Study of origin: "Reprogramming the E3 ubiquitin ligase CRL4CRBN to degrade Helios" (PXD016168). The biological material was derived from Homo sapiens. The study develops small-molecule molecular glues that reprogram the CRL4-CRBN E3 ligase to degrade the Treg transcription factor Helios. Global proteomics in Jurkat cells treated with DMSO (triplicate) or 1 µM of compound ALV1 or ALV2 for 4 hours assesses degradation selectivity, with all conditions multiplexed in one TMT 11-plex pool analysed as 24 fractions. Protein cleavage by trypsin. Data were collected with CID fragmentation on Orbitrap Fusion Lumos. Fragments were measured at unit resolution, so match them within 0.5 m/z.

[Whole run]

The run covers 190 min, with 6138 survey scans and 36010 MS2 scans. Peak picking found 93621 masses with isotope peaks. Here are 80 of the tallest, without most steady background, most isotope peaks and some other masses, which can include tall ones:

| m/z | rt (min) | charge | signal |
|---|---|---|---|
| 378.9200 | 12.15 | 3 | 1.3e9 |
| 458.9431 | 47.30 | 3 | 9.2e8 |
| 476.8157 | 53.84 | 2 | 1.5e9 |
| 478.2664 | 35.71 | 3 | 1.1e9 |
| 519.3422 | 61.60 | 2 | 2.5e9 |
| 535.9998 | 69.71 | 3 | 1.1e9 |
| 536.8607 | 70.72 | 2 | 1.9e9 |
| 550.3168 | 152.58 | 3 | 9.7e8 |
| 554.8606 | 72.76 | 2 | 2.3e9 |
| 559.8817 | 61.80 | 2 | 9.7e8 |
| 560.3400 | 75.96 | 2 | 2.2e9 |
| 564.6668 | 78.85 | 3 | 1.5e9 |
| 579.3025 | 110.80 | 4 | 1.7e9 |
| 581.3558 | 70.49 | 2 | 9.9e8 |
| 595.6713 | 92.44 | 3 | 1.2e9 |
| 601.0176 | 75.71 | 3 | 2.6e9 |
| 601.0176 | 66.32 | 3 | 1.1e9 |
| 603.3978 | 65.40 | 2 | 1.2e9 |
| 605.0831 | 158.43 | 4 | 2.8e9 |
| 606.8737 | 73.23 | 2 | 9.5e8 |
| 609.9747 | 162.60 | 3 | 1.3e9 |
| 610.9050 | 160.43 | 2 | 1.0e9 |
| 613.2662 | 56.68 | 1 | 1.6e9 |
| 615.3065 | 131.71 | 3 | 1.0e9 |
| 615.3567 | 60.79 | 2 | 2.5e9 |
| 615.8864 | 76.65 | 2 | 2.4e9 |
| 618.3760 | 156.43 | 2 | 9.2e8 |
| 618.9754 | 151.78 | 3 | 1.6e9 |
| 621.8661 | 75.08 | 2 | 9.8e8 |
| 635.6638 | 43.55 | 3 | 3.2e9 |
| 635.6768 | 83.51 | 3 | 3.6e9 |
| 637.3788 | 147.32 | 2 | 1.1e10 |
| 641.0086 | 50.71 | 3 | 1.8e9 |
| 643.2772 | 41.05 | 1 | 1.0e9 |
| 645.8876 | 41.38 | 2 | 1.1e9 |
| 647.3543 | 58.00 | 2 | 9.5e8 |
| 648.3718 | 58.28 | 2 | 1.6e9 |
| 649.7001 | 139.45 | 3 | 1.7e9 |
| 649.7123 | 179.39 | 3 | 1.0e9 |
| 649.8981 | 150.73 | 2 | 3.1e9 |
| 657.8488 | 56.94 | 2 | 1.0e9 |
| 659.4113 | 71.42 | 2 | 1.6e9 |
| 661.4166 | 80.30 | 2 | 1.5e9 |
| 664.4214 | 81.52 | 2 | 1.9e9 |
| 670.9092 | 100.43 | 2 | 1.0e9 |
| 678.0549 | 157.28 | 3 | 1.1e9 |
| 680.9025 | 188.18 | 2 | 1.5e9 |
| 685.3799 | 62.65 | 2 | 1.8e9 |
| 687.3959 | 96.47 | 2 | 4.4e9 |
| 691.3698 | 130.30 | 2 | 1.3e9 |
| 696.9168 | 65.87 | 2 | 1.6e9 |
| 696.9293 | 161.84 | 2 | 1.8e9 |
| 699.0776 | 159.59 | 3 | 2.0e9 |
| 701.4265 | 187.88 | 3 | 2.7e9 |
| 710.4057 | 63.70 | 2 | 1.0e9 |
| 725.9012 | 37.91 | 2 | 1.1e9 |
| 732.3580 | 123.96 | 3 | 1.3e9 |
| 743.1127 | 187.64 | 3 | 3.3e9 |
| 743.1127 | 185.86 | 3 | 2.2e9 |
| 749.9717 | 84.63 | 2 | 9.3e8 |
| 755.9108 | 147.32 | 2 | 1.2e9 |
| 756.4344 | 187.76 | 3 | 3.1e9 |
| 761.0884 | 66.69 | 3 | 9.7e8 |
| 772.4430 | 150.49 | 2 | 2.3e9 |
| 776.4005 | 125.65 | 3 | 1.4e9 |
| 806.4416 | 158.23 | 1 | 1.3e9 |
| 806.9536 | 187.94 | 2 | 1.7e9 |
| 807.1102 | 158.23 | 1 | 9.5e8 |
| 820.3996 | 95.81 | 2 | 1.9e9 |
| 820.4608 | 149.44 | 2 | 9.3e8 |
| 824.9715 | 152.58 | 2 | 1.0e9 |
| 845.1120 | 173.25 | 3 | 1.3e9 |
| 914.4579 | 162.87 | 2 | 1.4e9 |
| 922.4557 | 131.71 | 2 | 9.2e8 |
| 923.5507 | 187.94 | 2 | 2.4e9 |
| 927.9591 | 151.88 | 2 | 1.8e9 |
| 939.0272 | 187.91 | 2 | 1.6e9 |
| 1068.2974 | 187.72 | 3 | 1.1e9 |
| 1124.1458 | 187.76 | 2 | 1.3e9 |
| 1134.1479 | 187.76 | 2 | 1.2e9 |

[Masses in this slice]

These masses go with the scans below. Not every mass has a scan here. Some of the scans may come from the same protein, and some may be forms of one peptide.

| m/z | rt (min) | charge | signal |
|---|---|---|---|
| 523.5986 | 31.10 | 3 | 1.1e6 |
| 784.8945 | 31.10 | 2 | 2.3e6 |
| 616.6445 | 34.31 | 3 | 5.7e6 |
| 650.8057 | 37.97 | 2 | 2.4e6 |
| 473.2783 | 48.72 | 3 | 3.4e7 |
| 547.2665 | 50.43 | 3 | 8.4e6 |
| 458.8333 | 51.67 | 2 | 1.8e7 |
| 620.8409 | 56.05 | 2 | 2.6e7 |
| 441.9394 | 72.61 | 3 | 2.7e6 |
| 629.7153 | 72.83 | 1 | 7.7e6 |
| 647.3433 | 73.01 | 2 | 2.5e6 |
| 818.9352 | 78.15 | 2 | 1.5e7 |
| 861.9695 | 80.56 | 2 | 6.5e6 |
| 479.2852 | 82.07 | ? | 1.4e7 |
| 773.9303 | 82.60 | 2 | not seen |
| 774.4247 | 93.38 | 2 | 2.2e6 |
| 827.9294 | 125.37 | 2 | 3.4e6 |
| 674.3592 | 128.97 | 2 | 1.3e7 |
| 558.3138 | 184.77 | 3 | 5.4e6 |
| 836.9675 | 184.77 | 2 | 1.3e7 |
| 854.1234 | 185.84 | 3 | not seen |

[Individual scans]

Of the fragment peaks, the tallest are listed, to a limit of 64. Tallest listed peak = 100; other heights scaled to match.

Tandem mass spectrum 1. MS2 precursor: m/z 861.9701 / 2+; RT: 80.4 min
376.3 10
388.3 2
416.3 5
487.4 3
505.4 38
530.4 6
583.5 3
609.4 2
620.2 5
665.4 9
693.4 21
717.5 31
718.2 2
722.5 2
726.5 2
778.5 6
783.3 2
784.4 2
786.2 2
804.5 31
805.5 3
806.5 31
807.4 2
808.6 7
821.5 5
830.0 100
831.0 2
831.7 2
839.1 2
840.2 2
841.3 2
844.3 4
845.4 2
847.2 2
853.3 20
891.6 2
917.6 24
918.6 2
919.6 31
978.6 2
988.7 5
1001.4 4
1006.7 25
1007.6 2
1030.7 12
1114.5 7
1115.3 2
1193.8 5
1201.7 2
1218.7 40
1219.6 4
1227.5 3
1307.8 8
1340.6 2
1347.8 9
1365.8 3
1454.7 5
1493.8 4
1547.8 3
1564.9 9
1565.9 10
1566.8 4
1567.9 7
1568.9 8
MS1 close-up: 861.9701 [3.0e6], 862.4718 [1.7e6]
Ions assigned:
- 376.3: y1
- 505.4: y2
- 717.5: y4
- 804.5: y5
- 917.6: y6
- 1030.7: y7
- 1193.8: y8
- 1307.8: y9
- 416.3: b2
- 530.4: b3
- 693.4: b4
- 806.5: b5
- 919.6: b6
- 1006.7: b7
- 1218.7: b9
- 1347.8: b10
- 487.4: y2-H2O
- 988.7: b7-H2O
- 1201.7: b9-NH3
- 388.3: a2
- 665.4: a4
- 778.5: a5
- 891.6: a6
- 853.3: precursor-H2O²⁺
- 805.5: y5 isotope
- 807.4: b5 isotope
- 918.6: y6 isotope
- 1007.6: b7 isotope
- 1219.6: b9 isotope
Putative peptide: (tmt)-GENYILSPDEK(tmt)
Posterior probability: 99%
Other possibilities: nothing close
Protein: Intraflagellar transport protein 140 homolog (IFT140, Q96RY7)

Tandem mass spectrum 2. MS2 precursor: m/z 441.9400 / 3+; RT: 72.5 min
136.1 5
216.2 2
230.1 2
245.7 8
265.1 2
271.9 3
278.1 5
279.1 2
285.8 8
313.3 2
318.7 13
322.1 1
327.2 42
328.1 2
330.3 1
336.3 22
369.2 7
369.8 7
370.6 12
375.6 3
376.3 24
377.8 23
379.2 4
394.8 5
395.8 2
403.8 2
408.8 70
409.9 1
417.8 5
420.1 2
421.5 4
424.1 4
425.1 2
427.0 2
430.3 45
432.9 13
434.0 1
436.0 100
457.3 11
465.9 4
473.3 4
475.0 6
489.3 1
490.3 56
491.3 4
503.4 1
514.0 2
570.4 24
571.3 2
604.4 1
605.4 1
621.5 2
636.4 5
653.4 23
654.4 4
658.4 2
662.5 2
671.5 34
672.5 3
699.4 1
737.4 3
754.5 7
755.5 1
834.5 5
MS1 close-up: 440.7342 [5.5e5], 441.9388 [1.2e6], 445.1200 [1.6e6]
Ions assigned:
- 376.3: y1
- 490.3: y2
- 245.7: y2²⁺
- 653.4: y3
- 754.5: y4
- 377.8: y4²⁺
- 457.3: b2
- 570.4: b3
- 285.8: b3²⁺
- 671.5: b4
- 336.3: b4²⁺
- 834.5: b5
- 417.8: b5²⁺
- 473.3: y2-NH3
- 636.4: y3-NH3
- 737.4: y4-NH3
- 408.8: b5-H2O²⁺
- 465.9: b6-H2O²⁺
- 327.2: b4-H2O²⁺ or y3²⁺
- 436.0: precursor-H2O³⁺
- 136.1: immonium Y
- 491.3: y2 isotope
- 571.3: b3 isotope
- 672.5: b4 isotope
- 755.5: y4 isotope
Putative peptide: (tmt)-NILTYNK(tmt)
Posterior probability: 99%
Other possibilities: nothing close
Protein: Axin interactor, dorsalization-associated protein (AIDA, Q96BJ3)

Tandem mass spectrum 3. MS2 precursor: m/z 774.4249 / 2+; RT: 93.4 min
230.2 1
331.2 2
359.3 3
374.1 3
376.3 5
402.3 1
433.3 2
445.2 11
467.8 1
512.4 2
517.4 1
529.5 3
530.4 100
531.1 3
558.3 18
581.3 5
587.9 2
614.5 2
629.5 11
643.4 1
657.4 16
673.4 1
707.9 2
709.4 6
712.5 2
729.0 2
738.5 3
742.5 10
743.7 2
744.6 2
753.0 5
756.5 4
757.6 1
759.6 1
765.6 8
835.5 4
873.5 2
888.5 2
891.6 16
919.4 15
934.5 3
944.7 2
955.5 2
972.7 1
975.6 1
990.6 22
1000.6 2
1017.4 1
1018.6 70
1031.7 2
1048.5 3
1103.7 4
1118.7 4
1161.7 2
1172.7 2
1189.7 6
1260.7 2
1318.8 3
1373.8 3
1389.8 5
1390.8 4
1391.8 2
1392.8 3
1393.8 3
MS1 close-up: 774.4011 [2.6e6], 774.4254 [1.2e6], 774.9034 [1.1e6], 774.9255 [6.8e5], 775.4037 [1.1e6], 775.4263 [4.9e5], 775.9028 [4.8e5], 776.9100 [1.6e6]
Ions assigned:
- 1118.7: y10
- 1189.7: y11
- 359.3: b1
- 835.5: b6
- 934.5: b7
- 1048.5: b8
- 1161.7: b9
- 1260.7: b10
- 1373.8: b11
- 1172.7: y11-NH3
- 765.6: precursor-H2O²⁺
Putative peptide: (tmt)-EASSC(cam)AVNLVLR
Posterior probability: 90%
Other possibilities: nothing close
Protein: STE20/SPS1-related proline-alanine-rich protein kinase (STK39, Q9UEW8)

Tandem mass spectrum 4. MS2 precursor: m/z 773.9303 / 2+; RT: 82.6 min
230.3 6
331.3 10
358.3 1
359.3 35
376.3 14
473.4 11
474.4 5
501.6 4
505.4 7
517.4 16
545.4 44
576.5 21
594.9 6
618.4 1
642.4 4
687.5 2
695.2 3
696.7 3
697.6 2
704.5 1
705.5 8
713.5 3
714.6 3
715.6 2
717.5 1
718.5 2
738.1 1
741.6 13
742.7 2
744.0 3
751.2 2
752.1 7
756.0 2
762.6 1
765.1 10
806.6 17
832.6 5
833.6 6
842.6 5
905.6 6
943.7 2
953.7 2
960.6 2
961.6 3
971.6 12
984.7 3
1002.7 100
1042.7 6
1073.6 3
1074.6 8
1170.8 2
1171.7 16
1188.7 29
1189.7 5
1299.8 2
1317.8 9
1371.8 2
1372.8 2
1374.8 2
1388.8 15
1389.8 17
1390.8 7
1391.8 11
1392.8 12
Ions assigned:
- 376.3: y1
- 505.4: y2
- 576.5: y3
- 705.5: y4
- 806.6: y5
- 905.6: y6
- 1002.7: y7
- 1188.7: y8
- 594.9: y8²⁺
- 359.3: b1
- 545.4: b2
- 642.4: b3
- 741.6: b4
- 842.6: b5
- 971.6: b6
- 1042.7: b7
- 1171.7: b8
- 687.5: y4-H2O
- 984.7: y7-H2O
- 1170.8: y8-H2O
- 953.7: b6-H2O
- 331.3: a1
- 517.4: a2
- 713.5: a4
- 765.1: precursor-H2O²⁺
- 742.7: b4 isotope
- 1189.7: y8 isotope
Putative peptide: (tmt)-EWPVTEAEK(tmt)
Posterior probability: 99%
Other possibilities: nothing close
Protein: Paraneoplastic antigen Ma2 (PNMA2, Q9UL42)

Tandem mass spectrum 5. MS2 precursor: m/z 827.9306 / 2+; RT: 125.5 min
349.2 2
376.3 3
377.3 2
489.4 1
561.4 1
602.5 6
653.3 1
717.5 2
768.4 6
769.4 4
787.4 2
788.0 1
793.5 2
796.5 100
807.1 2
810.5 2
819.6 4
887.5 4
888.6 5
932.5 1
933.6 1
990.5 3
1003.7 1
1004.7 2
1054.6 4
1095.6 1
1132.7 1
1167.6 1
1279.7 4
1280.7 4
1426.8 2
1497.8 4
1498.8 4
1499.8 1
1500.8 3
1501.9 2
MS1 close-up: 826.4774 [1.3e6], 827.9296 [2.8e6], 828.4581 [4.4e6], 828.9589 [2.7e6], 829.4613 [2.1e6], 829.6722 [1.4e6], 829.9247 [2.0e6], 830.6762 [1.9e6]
Ions assigned:
- 376.3: y1
- 561.4: y3
- 887.5: y5
- 377.3: b1
- 768.4: b4
- 1279.7: b8
- 769.4: b4 isotope
- 1280.7: b8 isotope
Putative peptide: (tmt)-FFEDYYGQK(tmt)
Posterior probability: 90%
Other possibilities: nothing close
Protein: Polycomb group protein ASXL1 (ASXL1, Q8IXJ9)

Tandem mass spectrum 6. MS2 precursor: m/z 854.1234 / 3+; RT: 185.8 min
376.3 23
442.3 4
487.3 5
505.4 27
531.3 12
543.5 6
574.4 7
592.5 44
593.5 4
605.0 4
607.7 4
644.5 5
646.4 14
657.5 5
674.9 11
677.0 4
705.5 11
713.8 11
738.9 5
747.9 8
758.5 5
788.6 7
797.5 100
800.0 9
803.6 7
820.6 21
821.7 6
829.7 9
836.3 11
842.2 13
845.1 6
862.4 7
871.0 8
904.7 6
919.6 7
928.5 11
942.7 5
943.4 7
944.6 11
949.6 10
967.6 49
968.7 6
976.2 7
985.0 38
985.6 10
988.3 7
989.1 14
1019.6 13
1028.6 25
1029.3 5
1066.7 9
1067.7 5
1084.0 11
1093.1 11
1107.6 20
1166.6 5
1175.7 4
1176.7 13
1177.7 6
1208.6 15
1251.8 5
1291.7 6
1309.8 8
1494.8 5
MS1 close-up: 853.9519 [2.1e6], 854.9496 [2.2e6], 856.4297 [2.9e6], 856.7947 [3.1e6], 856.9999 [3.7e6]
Ions assigned:
- 376.3: y1
- 505.4: y2
- 592.5: y3
- 705.5: y4
- 820.6: y5
- 967.6: y6
- 1066.7: y7
- 1251.8: y9
- 677.0: y10²⁺
- 543.5: b3
- 644.5: b4
- 758.5: b5
- 829.7: b6
- 944.6: b7
- 1107.6: b8
- 1208.6: b9
- 605.0: b9²⁺
- 1309.8: b10
- 1494.8: b12
- 747.9: b12²⁺
- 797.5: b13²⁺
- 871.0: b14²⁺
- 928.5: b15²⁺
- 985.0: b16²⁺
- 1028.6: b17²⁺
- 1093.1: b18²⁺
- 487.3: y2-H2O
- 574.4: y3-H2O
- 949.6: y6-H2O
- 1176.7: y8-H2O
- 800.0: y12-H2O²⁺
- 1291.7: b10-H2O
- 646.4: b10-H2O²⁺
- 674.9: b11-H2O²⁺
- 738.9: b12-H2O²⁺
- 788.6: b13-H2O²⁺
- 919.6: b15-H2O²⁺
- 976.2: b16-H2O²⁺
- 1019.6: b17-H2O²⁺
- 593.5: y3 isotope
- 821.7: y5 isotope
- 968.7: y6 isotope
- 1067.7: y7 isotope
Putative peptide: (tmt)-SLLTNADYTTGQVFDLSEK(tmt)
Posterior probability: 99%
Other possibilities: nothing close
Protein: COP9 signalosome complex subunit 5 (COPS5, Q92905)

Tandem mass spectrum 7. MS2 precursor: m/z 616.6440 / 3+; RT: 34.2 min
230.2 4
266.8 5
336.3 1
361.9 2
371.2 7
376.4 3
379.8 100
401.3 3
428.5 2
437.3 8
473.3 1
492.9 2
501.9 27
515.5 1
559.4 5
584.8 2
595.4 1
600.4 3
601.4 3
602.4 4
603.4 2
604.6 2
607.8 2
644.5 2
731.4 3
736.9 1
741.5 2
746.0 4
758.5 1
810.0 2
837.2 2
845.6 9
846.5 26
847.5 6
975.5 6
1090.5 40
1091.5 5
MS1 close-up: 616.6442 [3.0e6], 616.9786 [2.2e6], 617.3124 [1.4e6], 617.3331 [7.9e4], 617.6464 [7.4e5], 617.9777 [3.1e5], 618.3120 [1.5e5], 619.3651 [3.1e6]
Ions assigned:
- 376.4: y1
- 266.8: y2²⁺
- 758.5: y4
- 379.8: y4²⁺
- 437.3: y5²⁺
- 501.9: y6²⁺
- 559.4: y7²⁺
- 473.3: b2
- 602.4: b3
- 731.4: b4
- 846.5: b5
- 975.5: b6
- 1090.5: b7
- 492.9: y6-H2O²⁺
- 603.4: b3 isotope
- 847.5: b5 isotope
- 1091.5: b7 isotope
Putative peptide: (tmt)-GWEEDEDPERK(tmt)
Posterior probability: 99%
Other possibilities: nothing close
Protein: U4/U6.U5 tri-snRNP-associated protein 1 (SART1, O43290)

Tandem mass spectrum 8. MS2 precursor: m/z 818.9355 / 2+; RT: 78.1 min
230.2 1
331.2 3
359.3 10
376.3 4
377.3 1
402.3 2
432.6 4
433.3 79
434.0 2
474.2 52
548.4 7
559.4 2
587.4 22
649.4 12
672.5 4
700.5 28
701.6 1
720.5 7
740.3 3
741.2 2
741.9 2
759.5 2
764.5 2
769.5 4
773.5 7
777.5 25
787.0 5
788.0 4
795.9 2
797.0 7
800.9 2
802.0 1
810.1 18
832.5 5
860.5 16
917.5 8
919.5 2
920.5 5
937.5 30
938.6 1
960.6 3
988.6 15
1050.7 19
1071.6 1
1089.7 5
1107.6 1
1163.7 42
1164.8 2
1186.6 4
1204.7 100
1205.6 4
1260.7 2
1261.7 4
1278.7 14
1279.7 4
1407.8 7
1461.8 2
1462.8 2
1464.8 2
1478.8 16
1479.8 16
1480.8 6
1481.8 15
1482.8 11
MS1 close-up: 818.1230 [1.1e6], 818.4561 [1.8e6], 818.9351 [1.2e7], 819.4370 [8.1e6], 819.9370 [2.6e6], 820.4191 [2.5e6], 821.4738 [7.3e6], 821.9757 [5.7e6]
Ions assigned:
- 376.3: y1
- 433.3: y2
- 548.4: y3
- 649.4: y4
- 720.5: y5
- 777.5: y6
- 937.5: y7
- 1050.7: y8
- 1163.7: y9
- 1278.7: y10
- 359.3: b1
- 474.2: b2
- 587.4: b3
- 700.5: b4
- 860.5: b5
- 917.5: b6
- 988.6: b7
- 1089.7: b8
- 1204.7: b9
- 759.5: y6-H2O
- 919.5: y7-H2O
- 920.5: y7-NH3
- 1260.7: y10-H2O
- 1071.6: b8-H2O
- 1186.6: b9-H2O
- 331.2: a1
- 559.4: a3
- 672.5: a4
- 832.5: a5
- 960.6: a7
- 810.1: precursor-H2O²⁺
- 377.3: y1 isotope
- 701.6: b4 isotope
- 938.6: y7 isotope
- 1164.8: y9 isotope
- 1205.6: b9 isotope
- 1279.7: y10 isotope
Putative peptide: (tmt)-EDLLC(cam)GATDGK(tmt)
Posterior probability: 99%
Other possibilities: nothing close
Protein: Cation-independent mannose-6-phosphate receptor (IGF2R, P11717)

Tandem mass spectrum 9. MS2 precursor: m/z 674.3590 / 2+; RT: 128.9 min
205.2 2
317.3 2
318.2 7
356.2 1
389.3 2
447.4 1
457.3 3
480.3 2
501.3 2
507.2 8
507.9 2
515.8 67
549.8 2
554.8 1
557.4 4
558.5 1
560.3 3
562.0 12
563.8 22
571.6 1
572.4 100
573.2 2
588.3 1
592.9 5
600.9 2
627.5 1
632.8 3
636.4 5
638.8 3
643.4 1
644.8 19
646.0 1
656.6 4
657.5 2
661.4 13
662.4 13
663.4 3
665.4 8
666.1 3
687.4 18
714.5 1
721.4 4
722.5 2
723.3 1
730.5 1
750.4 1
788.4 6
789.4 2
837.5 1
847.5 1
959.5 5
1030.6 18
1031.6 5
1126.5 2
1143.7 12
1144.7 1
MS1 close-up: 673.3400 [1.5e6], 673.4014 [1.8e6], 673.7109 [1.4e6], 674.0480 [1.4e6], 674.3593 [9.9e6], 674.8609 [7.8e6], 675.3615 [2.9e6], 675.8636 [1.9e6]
Ions assigned:
- 205.2: y1
- 318.2: y2
- 389.3: y3
- 661.4: y6
- 317.3: b1
- 501.3: b3
- 687.4: b5
- 788.4: b6
- 959.5: b8
- 1030.6: b9
- 1143.7: b10
- 665.4: precursor-H2O²⁺
- 789.4: b6 isotope
- 1144.7: b10 isotope
Putative peptide: (tmt)-SPSSVTGNALW
Posterior probability: 99%
Other possibilities: nothing close
Protein: Telomeric repeat-binding factor 2-interacting protein 1 (TERF2IP, Q9NYB0)

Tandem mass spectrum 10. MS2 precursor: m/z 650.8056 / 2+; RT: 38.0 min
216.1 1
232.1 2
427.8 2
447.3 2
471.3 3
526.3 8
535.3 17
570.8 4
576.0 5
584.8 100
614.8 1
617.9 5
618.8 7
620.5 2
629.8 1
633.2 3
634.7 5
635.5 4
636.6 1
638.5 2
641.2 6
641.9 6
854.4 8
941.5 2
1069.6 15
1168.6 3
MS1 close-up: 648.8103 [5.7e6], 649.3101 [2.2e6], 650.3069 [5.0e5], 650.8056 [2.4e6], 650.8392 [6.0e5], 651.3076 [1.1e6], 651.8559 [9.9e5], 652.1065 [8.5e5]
Ions assigned:
- 232.1: y2
- 447.3: y4
- 854.4: b5
- 941.5: b6
- 1069.6: b7
- 1168.6: b8
Putative peptide: (tmt)-FTC(cam)SESQVN
Posterior probability: 99%
Other possibilities: nothing close
Protein: Cation-independent mannose-6-phosphate receptor (IGF2R, P11717)

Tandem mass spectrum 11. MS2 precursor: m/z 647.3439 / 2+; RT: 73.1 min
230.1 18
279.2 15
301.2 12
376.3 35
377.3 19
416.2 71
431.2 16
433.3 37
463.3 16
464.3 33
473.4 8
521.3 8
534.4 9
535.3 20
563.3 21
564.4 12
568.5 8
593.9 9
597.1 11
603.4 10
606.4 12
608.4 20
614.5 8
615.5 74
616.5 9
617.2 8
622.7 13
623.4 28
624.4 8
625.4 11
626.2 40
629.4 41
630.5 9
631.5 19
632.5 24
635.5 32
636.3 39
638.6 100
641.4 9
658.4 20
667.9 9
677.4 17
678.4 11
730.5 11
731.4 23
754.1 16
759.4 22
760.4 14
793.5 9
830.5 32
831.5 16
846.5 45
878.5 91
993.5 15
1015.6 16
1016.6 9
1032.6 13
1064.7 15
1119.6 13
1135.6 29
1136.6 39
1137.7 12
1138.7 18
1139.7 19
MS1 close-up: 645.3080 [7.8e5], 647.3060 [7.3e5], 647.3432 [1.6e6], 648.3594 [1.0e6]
Ions assigned:
- 658.4: y5
- 878.5: y7
- 993.5: y8
- 301.2: b1
- 416.2: b2
- 473.4: b3
- 636.3: b4
- 846.5: b6
- 1032.6: b7
- 1119.6: b8
- 641.4: y5-NH3
- 638.6: precursor-H2O²⁺
Putative peptide: (tmt)-ADGYPIWSR
Posterior probability: 99%
Other possibilities: nothing close
Protein: Telomeric repeat-binding factor 2-interacting protein 1 (TERF2IP, Q9NYB0)

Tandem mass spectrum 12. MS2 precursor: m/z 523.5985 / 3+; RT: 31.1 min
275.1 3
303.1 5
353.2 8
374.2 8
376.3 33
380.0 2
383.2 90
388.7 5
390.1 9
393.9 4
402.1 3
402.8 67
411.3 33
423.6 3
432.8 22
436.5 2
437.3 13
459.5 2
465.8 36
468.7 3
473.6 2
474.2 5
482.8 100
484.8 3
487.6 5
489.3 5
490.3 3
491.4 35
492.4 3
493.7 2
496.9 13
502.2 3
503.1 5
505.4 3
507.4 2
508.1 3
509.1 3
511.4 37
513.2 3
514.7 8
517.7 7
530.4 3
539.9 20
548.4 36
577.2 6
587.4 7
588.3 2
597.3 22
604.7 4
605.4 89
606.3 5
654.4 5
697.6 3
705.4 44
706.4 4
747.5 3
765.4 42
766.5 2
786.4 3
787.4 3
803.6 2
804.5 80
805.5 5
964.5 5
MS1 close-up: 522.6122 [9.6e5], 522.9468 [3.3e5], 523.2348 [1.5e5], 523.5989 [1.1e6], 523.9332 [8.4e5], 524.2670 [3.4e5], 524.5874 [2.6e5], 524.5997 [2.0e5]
Ions assigned:
- 376.3: y1
- 491.4: y2
- 548.4: y3
- 605.4: y4
- 765.4: y5
- 383.2: y5²⁺
- 432.8: y6²⁺
- 496.9: y7²⁺
- 705.4: b4
- 353.2: b4²⁺
- 804.5: b5
- 402.8: b5²⁺
- 964.5: b6
- 482.8: b6²⁺
- 511.4: b7²⁺
- 539.9: b8²⁺
- 597.3: b9²⁺
- 530.4: y3-H2O
- 587.4: y4-H2O
- 786.4: b5-H2O
- 492.4: y2 isotope
- 588.3: y4-H2O isotope
- 606.3: y4 isotope
- 706.4: b4 isotope
- 766.5: y5 isotope
- 805.5: b5 isotope
Putative peptide: (tmt)-SMEQVC(cam)GGDK(tmt)
Posterior probability: 99%
Other possibilities: nothing close
Protein: Atlastin-2 (ATL2, Q8NHH9)

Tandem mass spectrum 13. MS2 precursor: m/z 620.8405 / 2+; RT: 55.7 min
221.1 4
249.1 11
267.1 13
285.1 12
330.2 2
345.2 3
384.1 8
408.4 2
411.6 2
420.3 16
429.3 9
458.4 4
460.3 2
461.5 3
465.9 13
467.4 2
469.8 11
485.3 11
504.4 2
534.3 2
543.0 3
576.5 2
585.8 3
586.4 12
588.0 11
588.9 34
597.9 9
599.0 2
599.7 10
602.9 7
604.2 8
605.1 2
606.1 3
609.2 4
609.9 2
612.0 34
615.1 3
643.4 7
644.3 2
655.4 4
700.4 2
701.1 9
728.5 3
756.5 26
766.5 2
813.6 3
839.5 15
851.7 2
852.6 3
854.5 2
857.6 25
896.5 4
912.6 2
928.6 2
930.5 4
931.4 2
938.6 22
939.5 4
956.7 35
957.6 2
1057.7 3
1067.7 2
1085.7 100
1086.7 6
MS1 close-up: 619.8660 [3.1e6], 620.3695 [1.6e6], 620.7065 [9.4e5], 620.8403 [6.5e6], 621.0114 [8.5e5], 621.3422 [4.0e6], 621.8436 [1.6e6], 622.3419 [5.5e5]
Ions assigned:
- 285.1: y2
- 485.3: y4
- 655.4: y6
- 896.5: y8
- 345.2: b1
- 458.4: b2
- 586.4: b3
- 643.4: b4
- 756.5: b5
- 857.6: b6
- 956.7: b7
- 1085.7: b8
- 267.1: y2-H2O
- 766.5: y7-NH3
- 839.5: b6-H2O
- 938.6: b7-H2O
- 1067.7: b8-H2O
- 728.5: a5
- 612.0: precursor-H2O²⁺
- 644.3: b4 isotope
- 939.5: b7-H2O isotope
- 957.6: b7 isotope
- 1086.7: b8 isotope
Putative peptide: (tmt)-DLQGLTVEH
Posterior probability: 99%
Other possibilities: nothing close
Protein: U4/U6.U5 tri-snRNP-associated protein 1 (SART1, O43290)

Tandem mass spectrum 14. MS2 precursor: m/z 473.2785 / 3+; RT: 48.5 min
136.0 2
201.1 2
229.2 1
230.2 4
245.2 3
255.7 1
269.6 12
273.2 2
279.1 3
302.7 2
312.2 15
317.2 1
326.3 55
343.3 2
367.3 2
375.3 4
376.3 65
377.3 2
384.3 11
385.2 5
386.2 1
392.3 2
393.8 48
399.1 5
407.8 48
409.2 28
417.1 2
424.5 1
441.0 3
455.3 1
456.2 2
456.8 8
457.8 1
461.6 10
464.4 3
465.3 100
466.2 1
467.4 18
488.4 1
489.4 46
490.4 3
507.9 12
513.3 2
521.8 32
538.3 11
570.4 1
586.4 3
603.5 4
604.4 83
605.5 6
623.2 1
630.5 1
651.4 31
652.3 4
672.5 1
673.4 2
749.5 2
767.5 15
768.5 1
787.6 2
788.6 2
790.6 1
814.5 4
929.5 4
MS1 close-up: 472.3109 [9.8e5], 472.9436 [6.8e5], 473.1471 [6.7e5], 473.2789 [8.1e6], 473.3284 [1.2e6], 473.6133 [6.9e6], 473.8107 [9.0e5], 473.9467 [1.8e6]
Ions assigned:
- 376.3: y1
- 489.4: y2
- 245.2: y2²⁺
- 604.4: y3
- 302.7: y3²⁺
- 767.5: y4
- 384.3: y4²⁺
- 441.0: y5²⁺
- 538.3: b3
- 269.6: b3²⁺
- 651.4: b4
- 326.3: b4²⁺
- 814.5: b5
- 407.8: b5²⁺
- 929.5: b6
- 465.3: b6²⁺
- 521.8: b7²⁺
- 586.4: y3-H2O
- 749.5: y4-H2O
- 375.3: y4-H2O²⁺
- 467.4: precursor-H2O³⁺
- 136.0: immonium Y
- 377.3: y1 isotope
- 490.4: y2 isotope
- 605.5: y3 isotope
- 652.3: b4 isotope
- 768.5: y4 isotope
Putative peptide: (tmt)-HGNLYDLK(tmt)
Posterior probability: 99%
Other possibilities: nothing close
Protein: Cation-independent mannose-6-phosphate receptor (IGF2R, P11717)

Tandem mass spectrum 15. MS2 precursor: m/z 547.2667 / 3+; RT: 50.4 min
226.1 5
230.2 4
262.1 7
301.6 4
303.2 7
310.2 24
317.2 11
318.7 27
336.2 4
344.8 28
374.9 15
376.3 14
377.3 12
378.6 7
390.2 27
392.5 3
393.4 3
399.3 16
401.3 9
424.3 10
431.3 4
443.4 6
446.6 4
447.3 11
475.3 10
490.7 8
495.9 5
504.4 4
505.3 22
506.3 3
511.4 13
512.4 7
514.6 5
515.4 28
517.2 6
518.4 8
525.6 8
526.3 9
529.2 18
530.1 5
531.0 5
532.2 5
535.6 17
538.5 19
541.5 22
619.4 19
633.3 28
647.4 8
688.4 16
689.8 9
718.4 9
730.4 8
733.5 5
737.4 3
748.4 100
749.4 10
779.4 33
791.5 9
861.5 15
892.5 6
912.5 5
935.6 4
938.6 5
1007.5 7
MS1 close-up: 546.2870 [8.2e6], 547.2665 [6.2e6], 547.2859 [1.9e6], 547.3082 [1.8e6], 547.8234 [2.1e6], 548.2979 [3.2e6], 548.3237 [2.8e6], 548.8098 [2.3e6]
Ions assigned:
- 262.1: y2
- 399.3: y3
- 633.3: y5
- 317.2: y5²⁺
- 748.4: y6
- 374.9: y6²⁺
- 861.5: y7
- 431.3: y7²⁺
- 511.4: y8²⁺
- 505.3: b2
- 619.4: b3
- 310.2: b3²⁺
- 779.4: b4
- 390.2: b4²⁺
- 892.5: b5
- 1007.5: b6
- 504.4: b6²⁺
- 689.8: b9²⁺
- 733.5: b10²⁺
- 730.4: y6-H2O
- 541.5: precursor-H2O³⁺
- 506.3: b2 isotope
- 749.4: y6 isotope
Putative peptide: (tmt)-FQNC(cam)IDSFHSR
Posterior probability: 99%
Other possibilities: nothing close
Protein: Chromodomain-helicase-DNA-binding protein 2 (CHD2, O14647)

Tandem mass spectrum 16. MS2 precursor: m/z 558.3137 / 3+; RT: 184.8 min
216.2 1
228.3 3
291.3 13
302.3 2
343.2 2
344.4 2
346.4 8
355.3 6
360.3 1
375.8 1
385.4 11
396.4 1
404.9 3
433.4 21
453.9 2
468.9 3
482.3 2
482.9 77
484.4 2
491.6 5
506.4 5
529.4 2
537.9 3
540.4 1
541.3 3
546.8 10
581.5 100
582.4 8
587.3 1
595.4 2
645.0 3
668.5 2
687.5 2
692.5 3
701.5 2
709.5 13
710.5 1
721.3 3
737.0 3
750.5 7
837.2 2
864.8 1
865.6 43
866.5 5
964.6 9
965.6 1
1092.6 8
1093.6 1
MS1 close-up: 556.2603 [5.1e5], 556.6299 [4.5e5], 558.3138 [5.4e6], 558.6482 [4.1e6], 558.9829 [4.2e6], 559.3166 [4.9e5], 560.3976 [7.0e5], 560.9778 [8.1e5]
Ions assigned:
- 385.4: y3
- 581.5: y5
- 291.3: y5²⁺
- 709.5: y6
- 355.3: y6²⁺
- 404.9: y7²⁺
- 506.4: b2
- 750.5: b4
- 865.6: b5
- 433.4: b5²⁺
- 964.6: b6
- 482.9: b6²⁺
- 1092.6: b7
- 546.8: b7²⁺
- 595.4: b8²⁺
- 645.0: b9²⁺
- 692.5: y6-NH3
- 346.4: y6-H2O²⁺
- 537.9: b7-H2O²⁺
- 582.4: y5 isotope
- 710.5: y6 isotope
- 866.5: b5 isotope
- 965.6: b6 isotope
- 1093.6: b7 isotope
Putative peptide: (tmt)-EFPFDVQPVPLR
Posterior probability: 99%
Other possibilities: nothing close
Protein: Axin interactor, dorsalization-associated protein (AIDA, Q96BJ3)

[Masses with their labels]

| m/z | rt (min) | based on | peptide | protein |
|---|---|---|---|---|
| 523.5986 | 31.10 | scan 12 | (tmt)-SMEQVC(cam)GGDK(tmt) | ATL2 |
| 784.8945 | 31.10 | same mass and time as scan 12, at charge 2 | (tmt)-SMEQVC(cam)GGDK(tmt) | ATL2 |
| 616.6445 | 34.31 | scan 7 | (tmt)-GWEEDEDPERK(tmt) | SART1 |
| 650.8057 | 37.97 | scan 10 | (tmt)-FTC(cam)SESQVN | IGF2R |
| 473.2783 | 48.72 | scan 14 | (tmt)-HGNLYDLK(tmt) | IGF2R |
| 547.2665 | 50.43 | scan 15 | (tmt)-FQNC(cam)IDSFHSR | CHD2 |
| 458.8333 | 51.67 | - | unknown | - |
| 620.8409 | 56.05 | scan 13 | (tmt)-DLQGLTVEH | SART1 |
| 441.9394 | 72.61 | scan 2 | (tmt)-NILTYNK(tmt) | AIDA |
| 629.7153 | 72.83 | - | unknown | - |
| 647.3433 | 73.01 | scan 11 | (tmt)-ADGYPIWSR | TERF2IP |
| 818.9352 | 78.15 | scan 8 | (tmt)-EDLLC(cam)GATDGK(tmt) | IGF2R |
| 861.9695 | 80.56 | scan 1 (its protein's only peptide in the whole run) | (tmt)-GENYILSPDEK(tmt) | IFT140 (rests on one peptide) |
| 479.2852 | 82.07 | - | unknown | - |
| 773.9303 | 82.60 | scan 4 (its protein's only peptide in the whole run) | (tmt)-EWPVTEAEK(tmt) | PNMA2 (rests on one peptide) |
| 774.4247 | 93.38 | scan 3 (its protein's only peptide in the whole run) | (tmt)-EASSC(cam)AVNLVLR | STK39 (rests on one peptide) |
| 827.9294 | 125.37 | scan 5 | (tmt)-FFEDYYGQK(tmt) | ASXL1 |
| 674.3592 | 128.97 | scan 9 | (tmt)-SPSSVTGNALW | TERF2IP |
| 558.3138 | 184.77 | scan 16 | (tmt)-EFPFDVQPVPLR | AIDA |
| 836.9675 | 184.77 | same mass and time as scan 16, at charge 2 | (tmt)-EFPFDVQPVPLR | AIDA |
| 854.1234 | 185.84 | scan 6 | (tmt)-SLLTNADYTTGQVFDLSEK(tmt) | COPS5 |

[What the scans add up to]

- Scans 2 and 16: 2 peptides of Axin interactor, dorsalization-associated protein (AIDA, Q96BJ3). These scans cover residues 100-118 of its 306 residues.
- Scans 7 and 13: 2 peptides of U4/U6.U5 tri-snRNP-associated protein 1 (SART1, O43290). These scans cover residues 253-261 and 538-548 of its 800 residues.
- Scans 8, 10 and 14: 3 peptides of Cation-independent mannose-6-phosphate receptor (IGF2R, P11717). These scans cover residues 471-481, 1234-1241 and 1474-1482 of its 2491 residues.
- Scans 9 and 11: 2 peptides of Telomeric repeat-binding factor 2-interacting protein 1 (TERF2IP, Q9NYB0). These scans cover residues 154-164 and 356-364 of its 399 residues.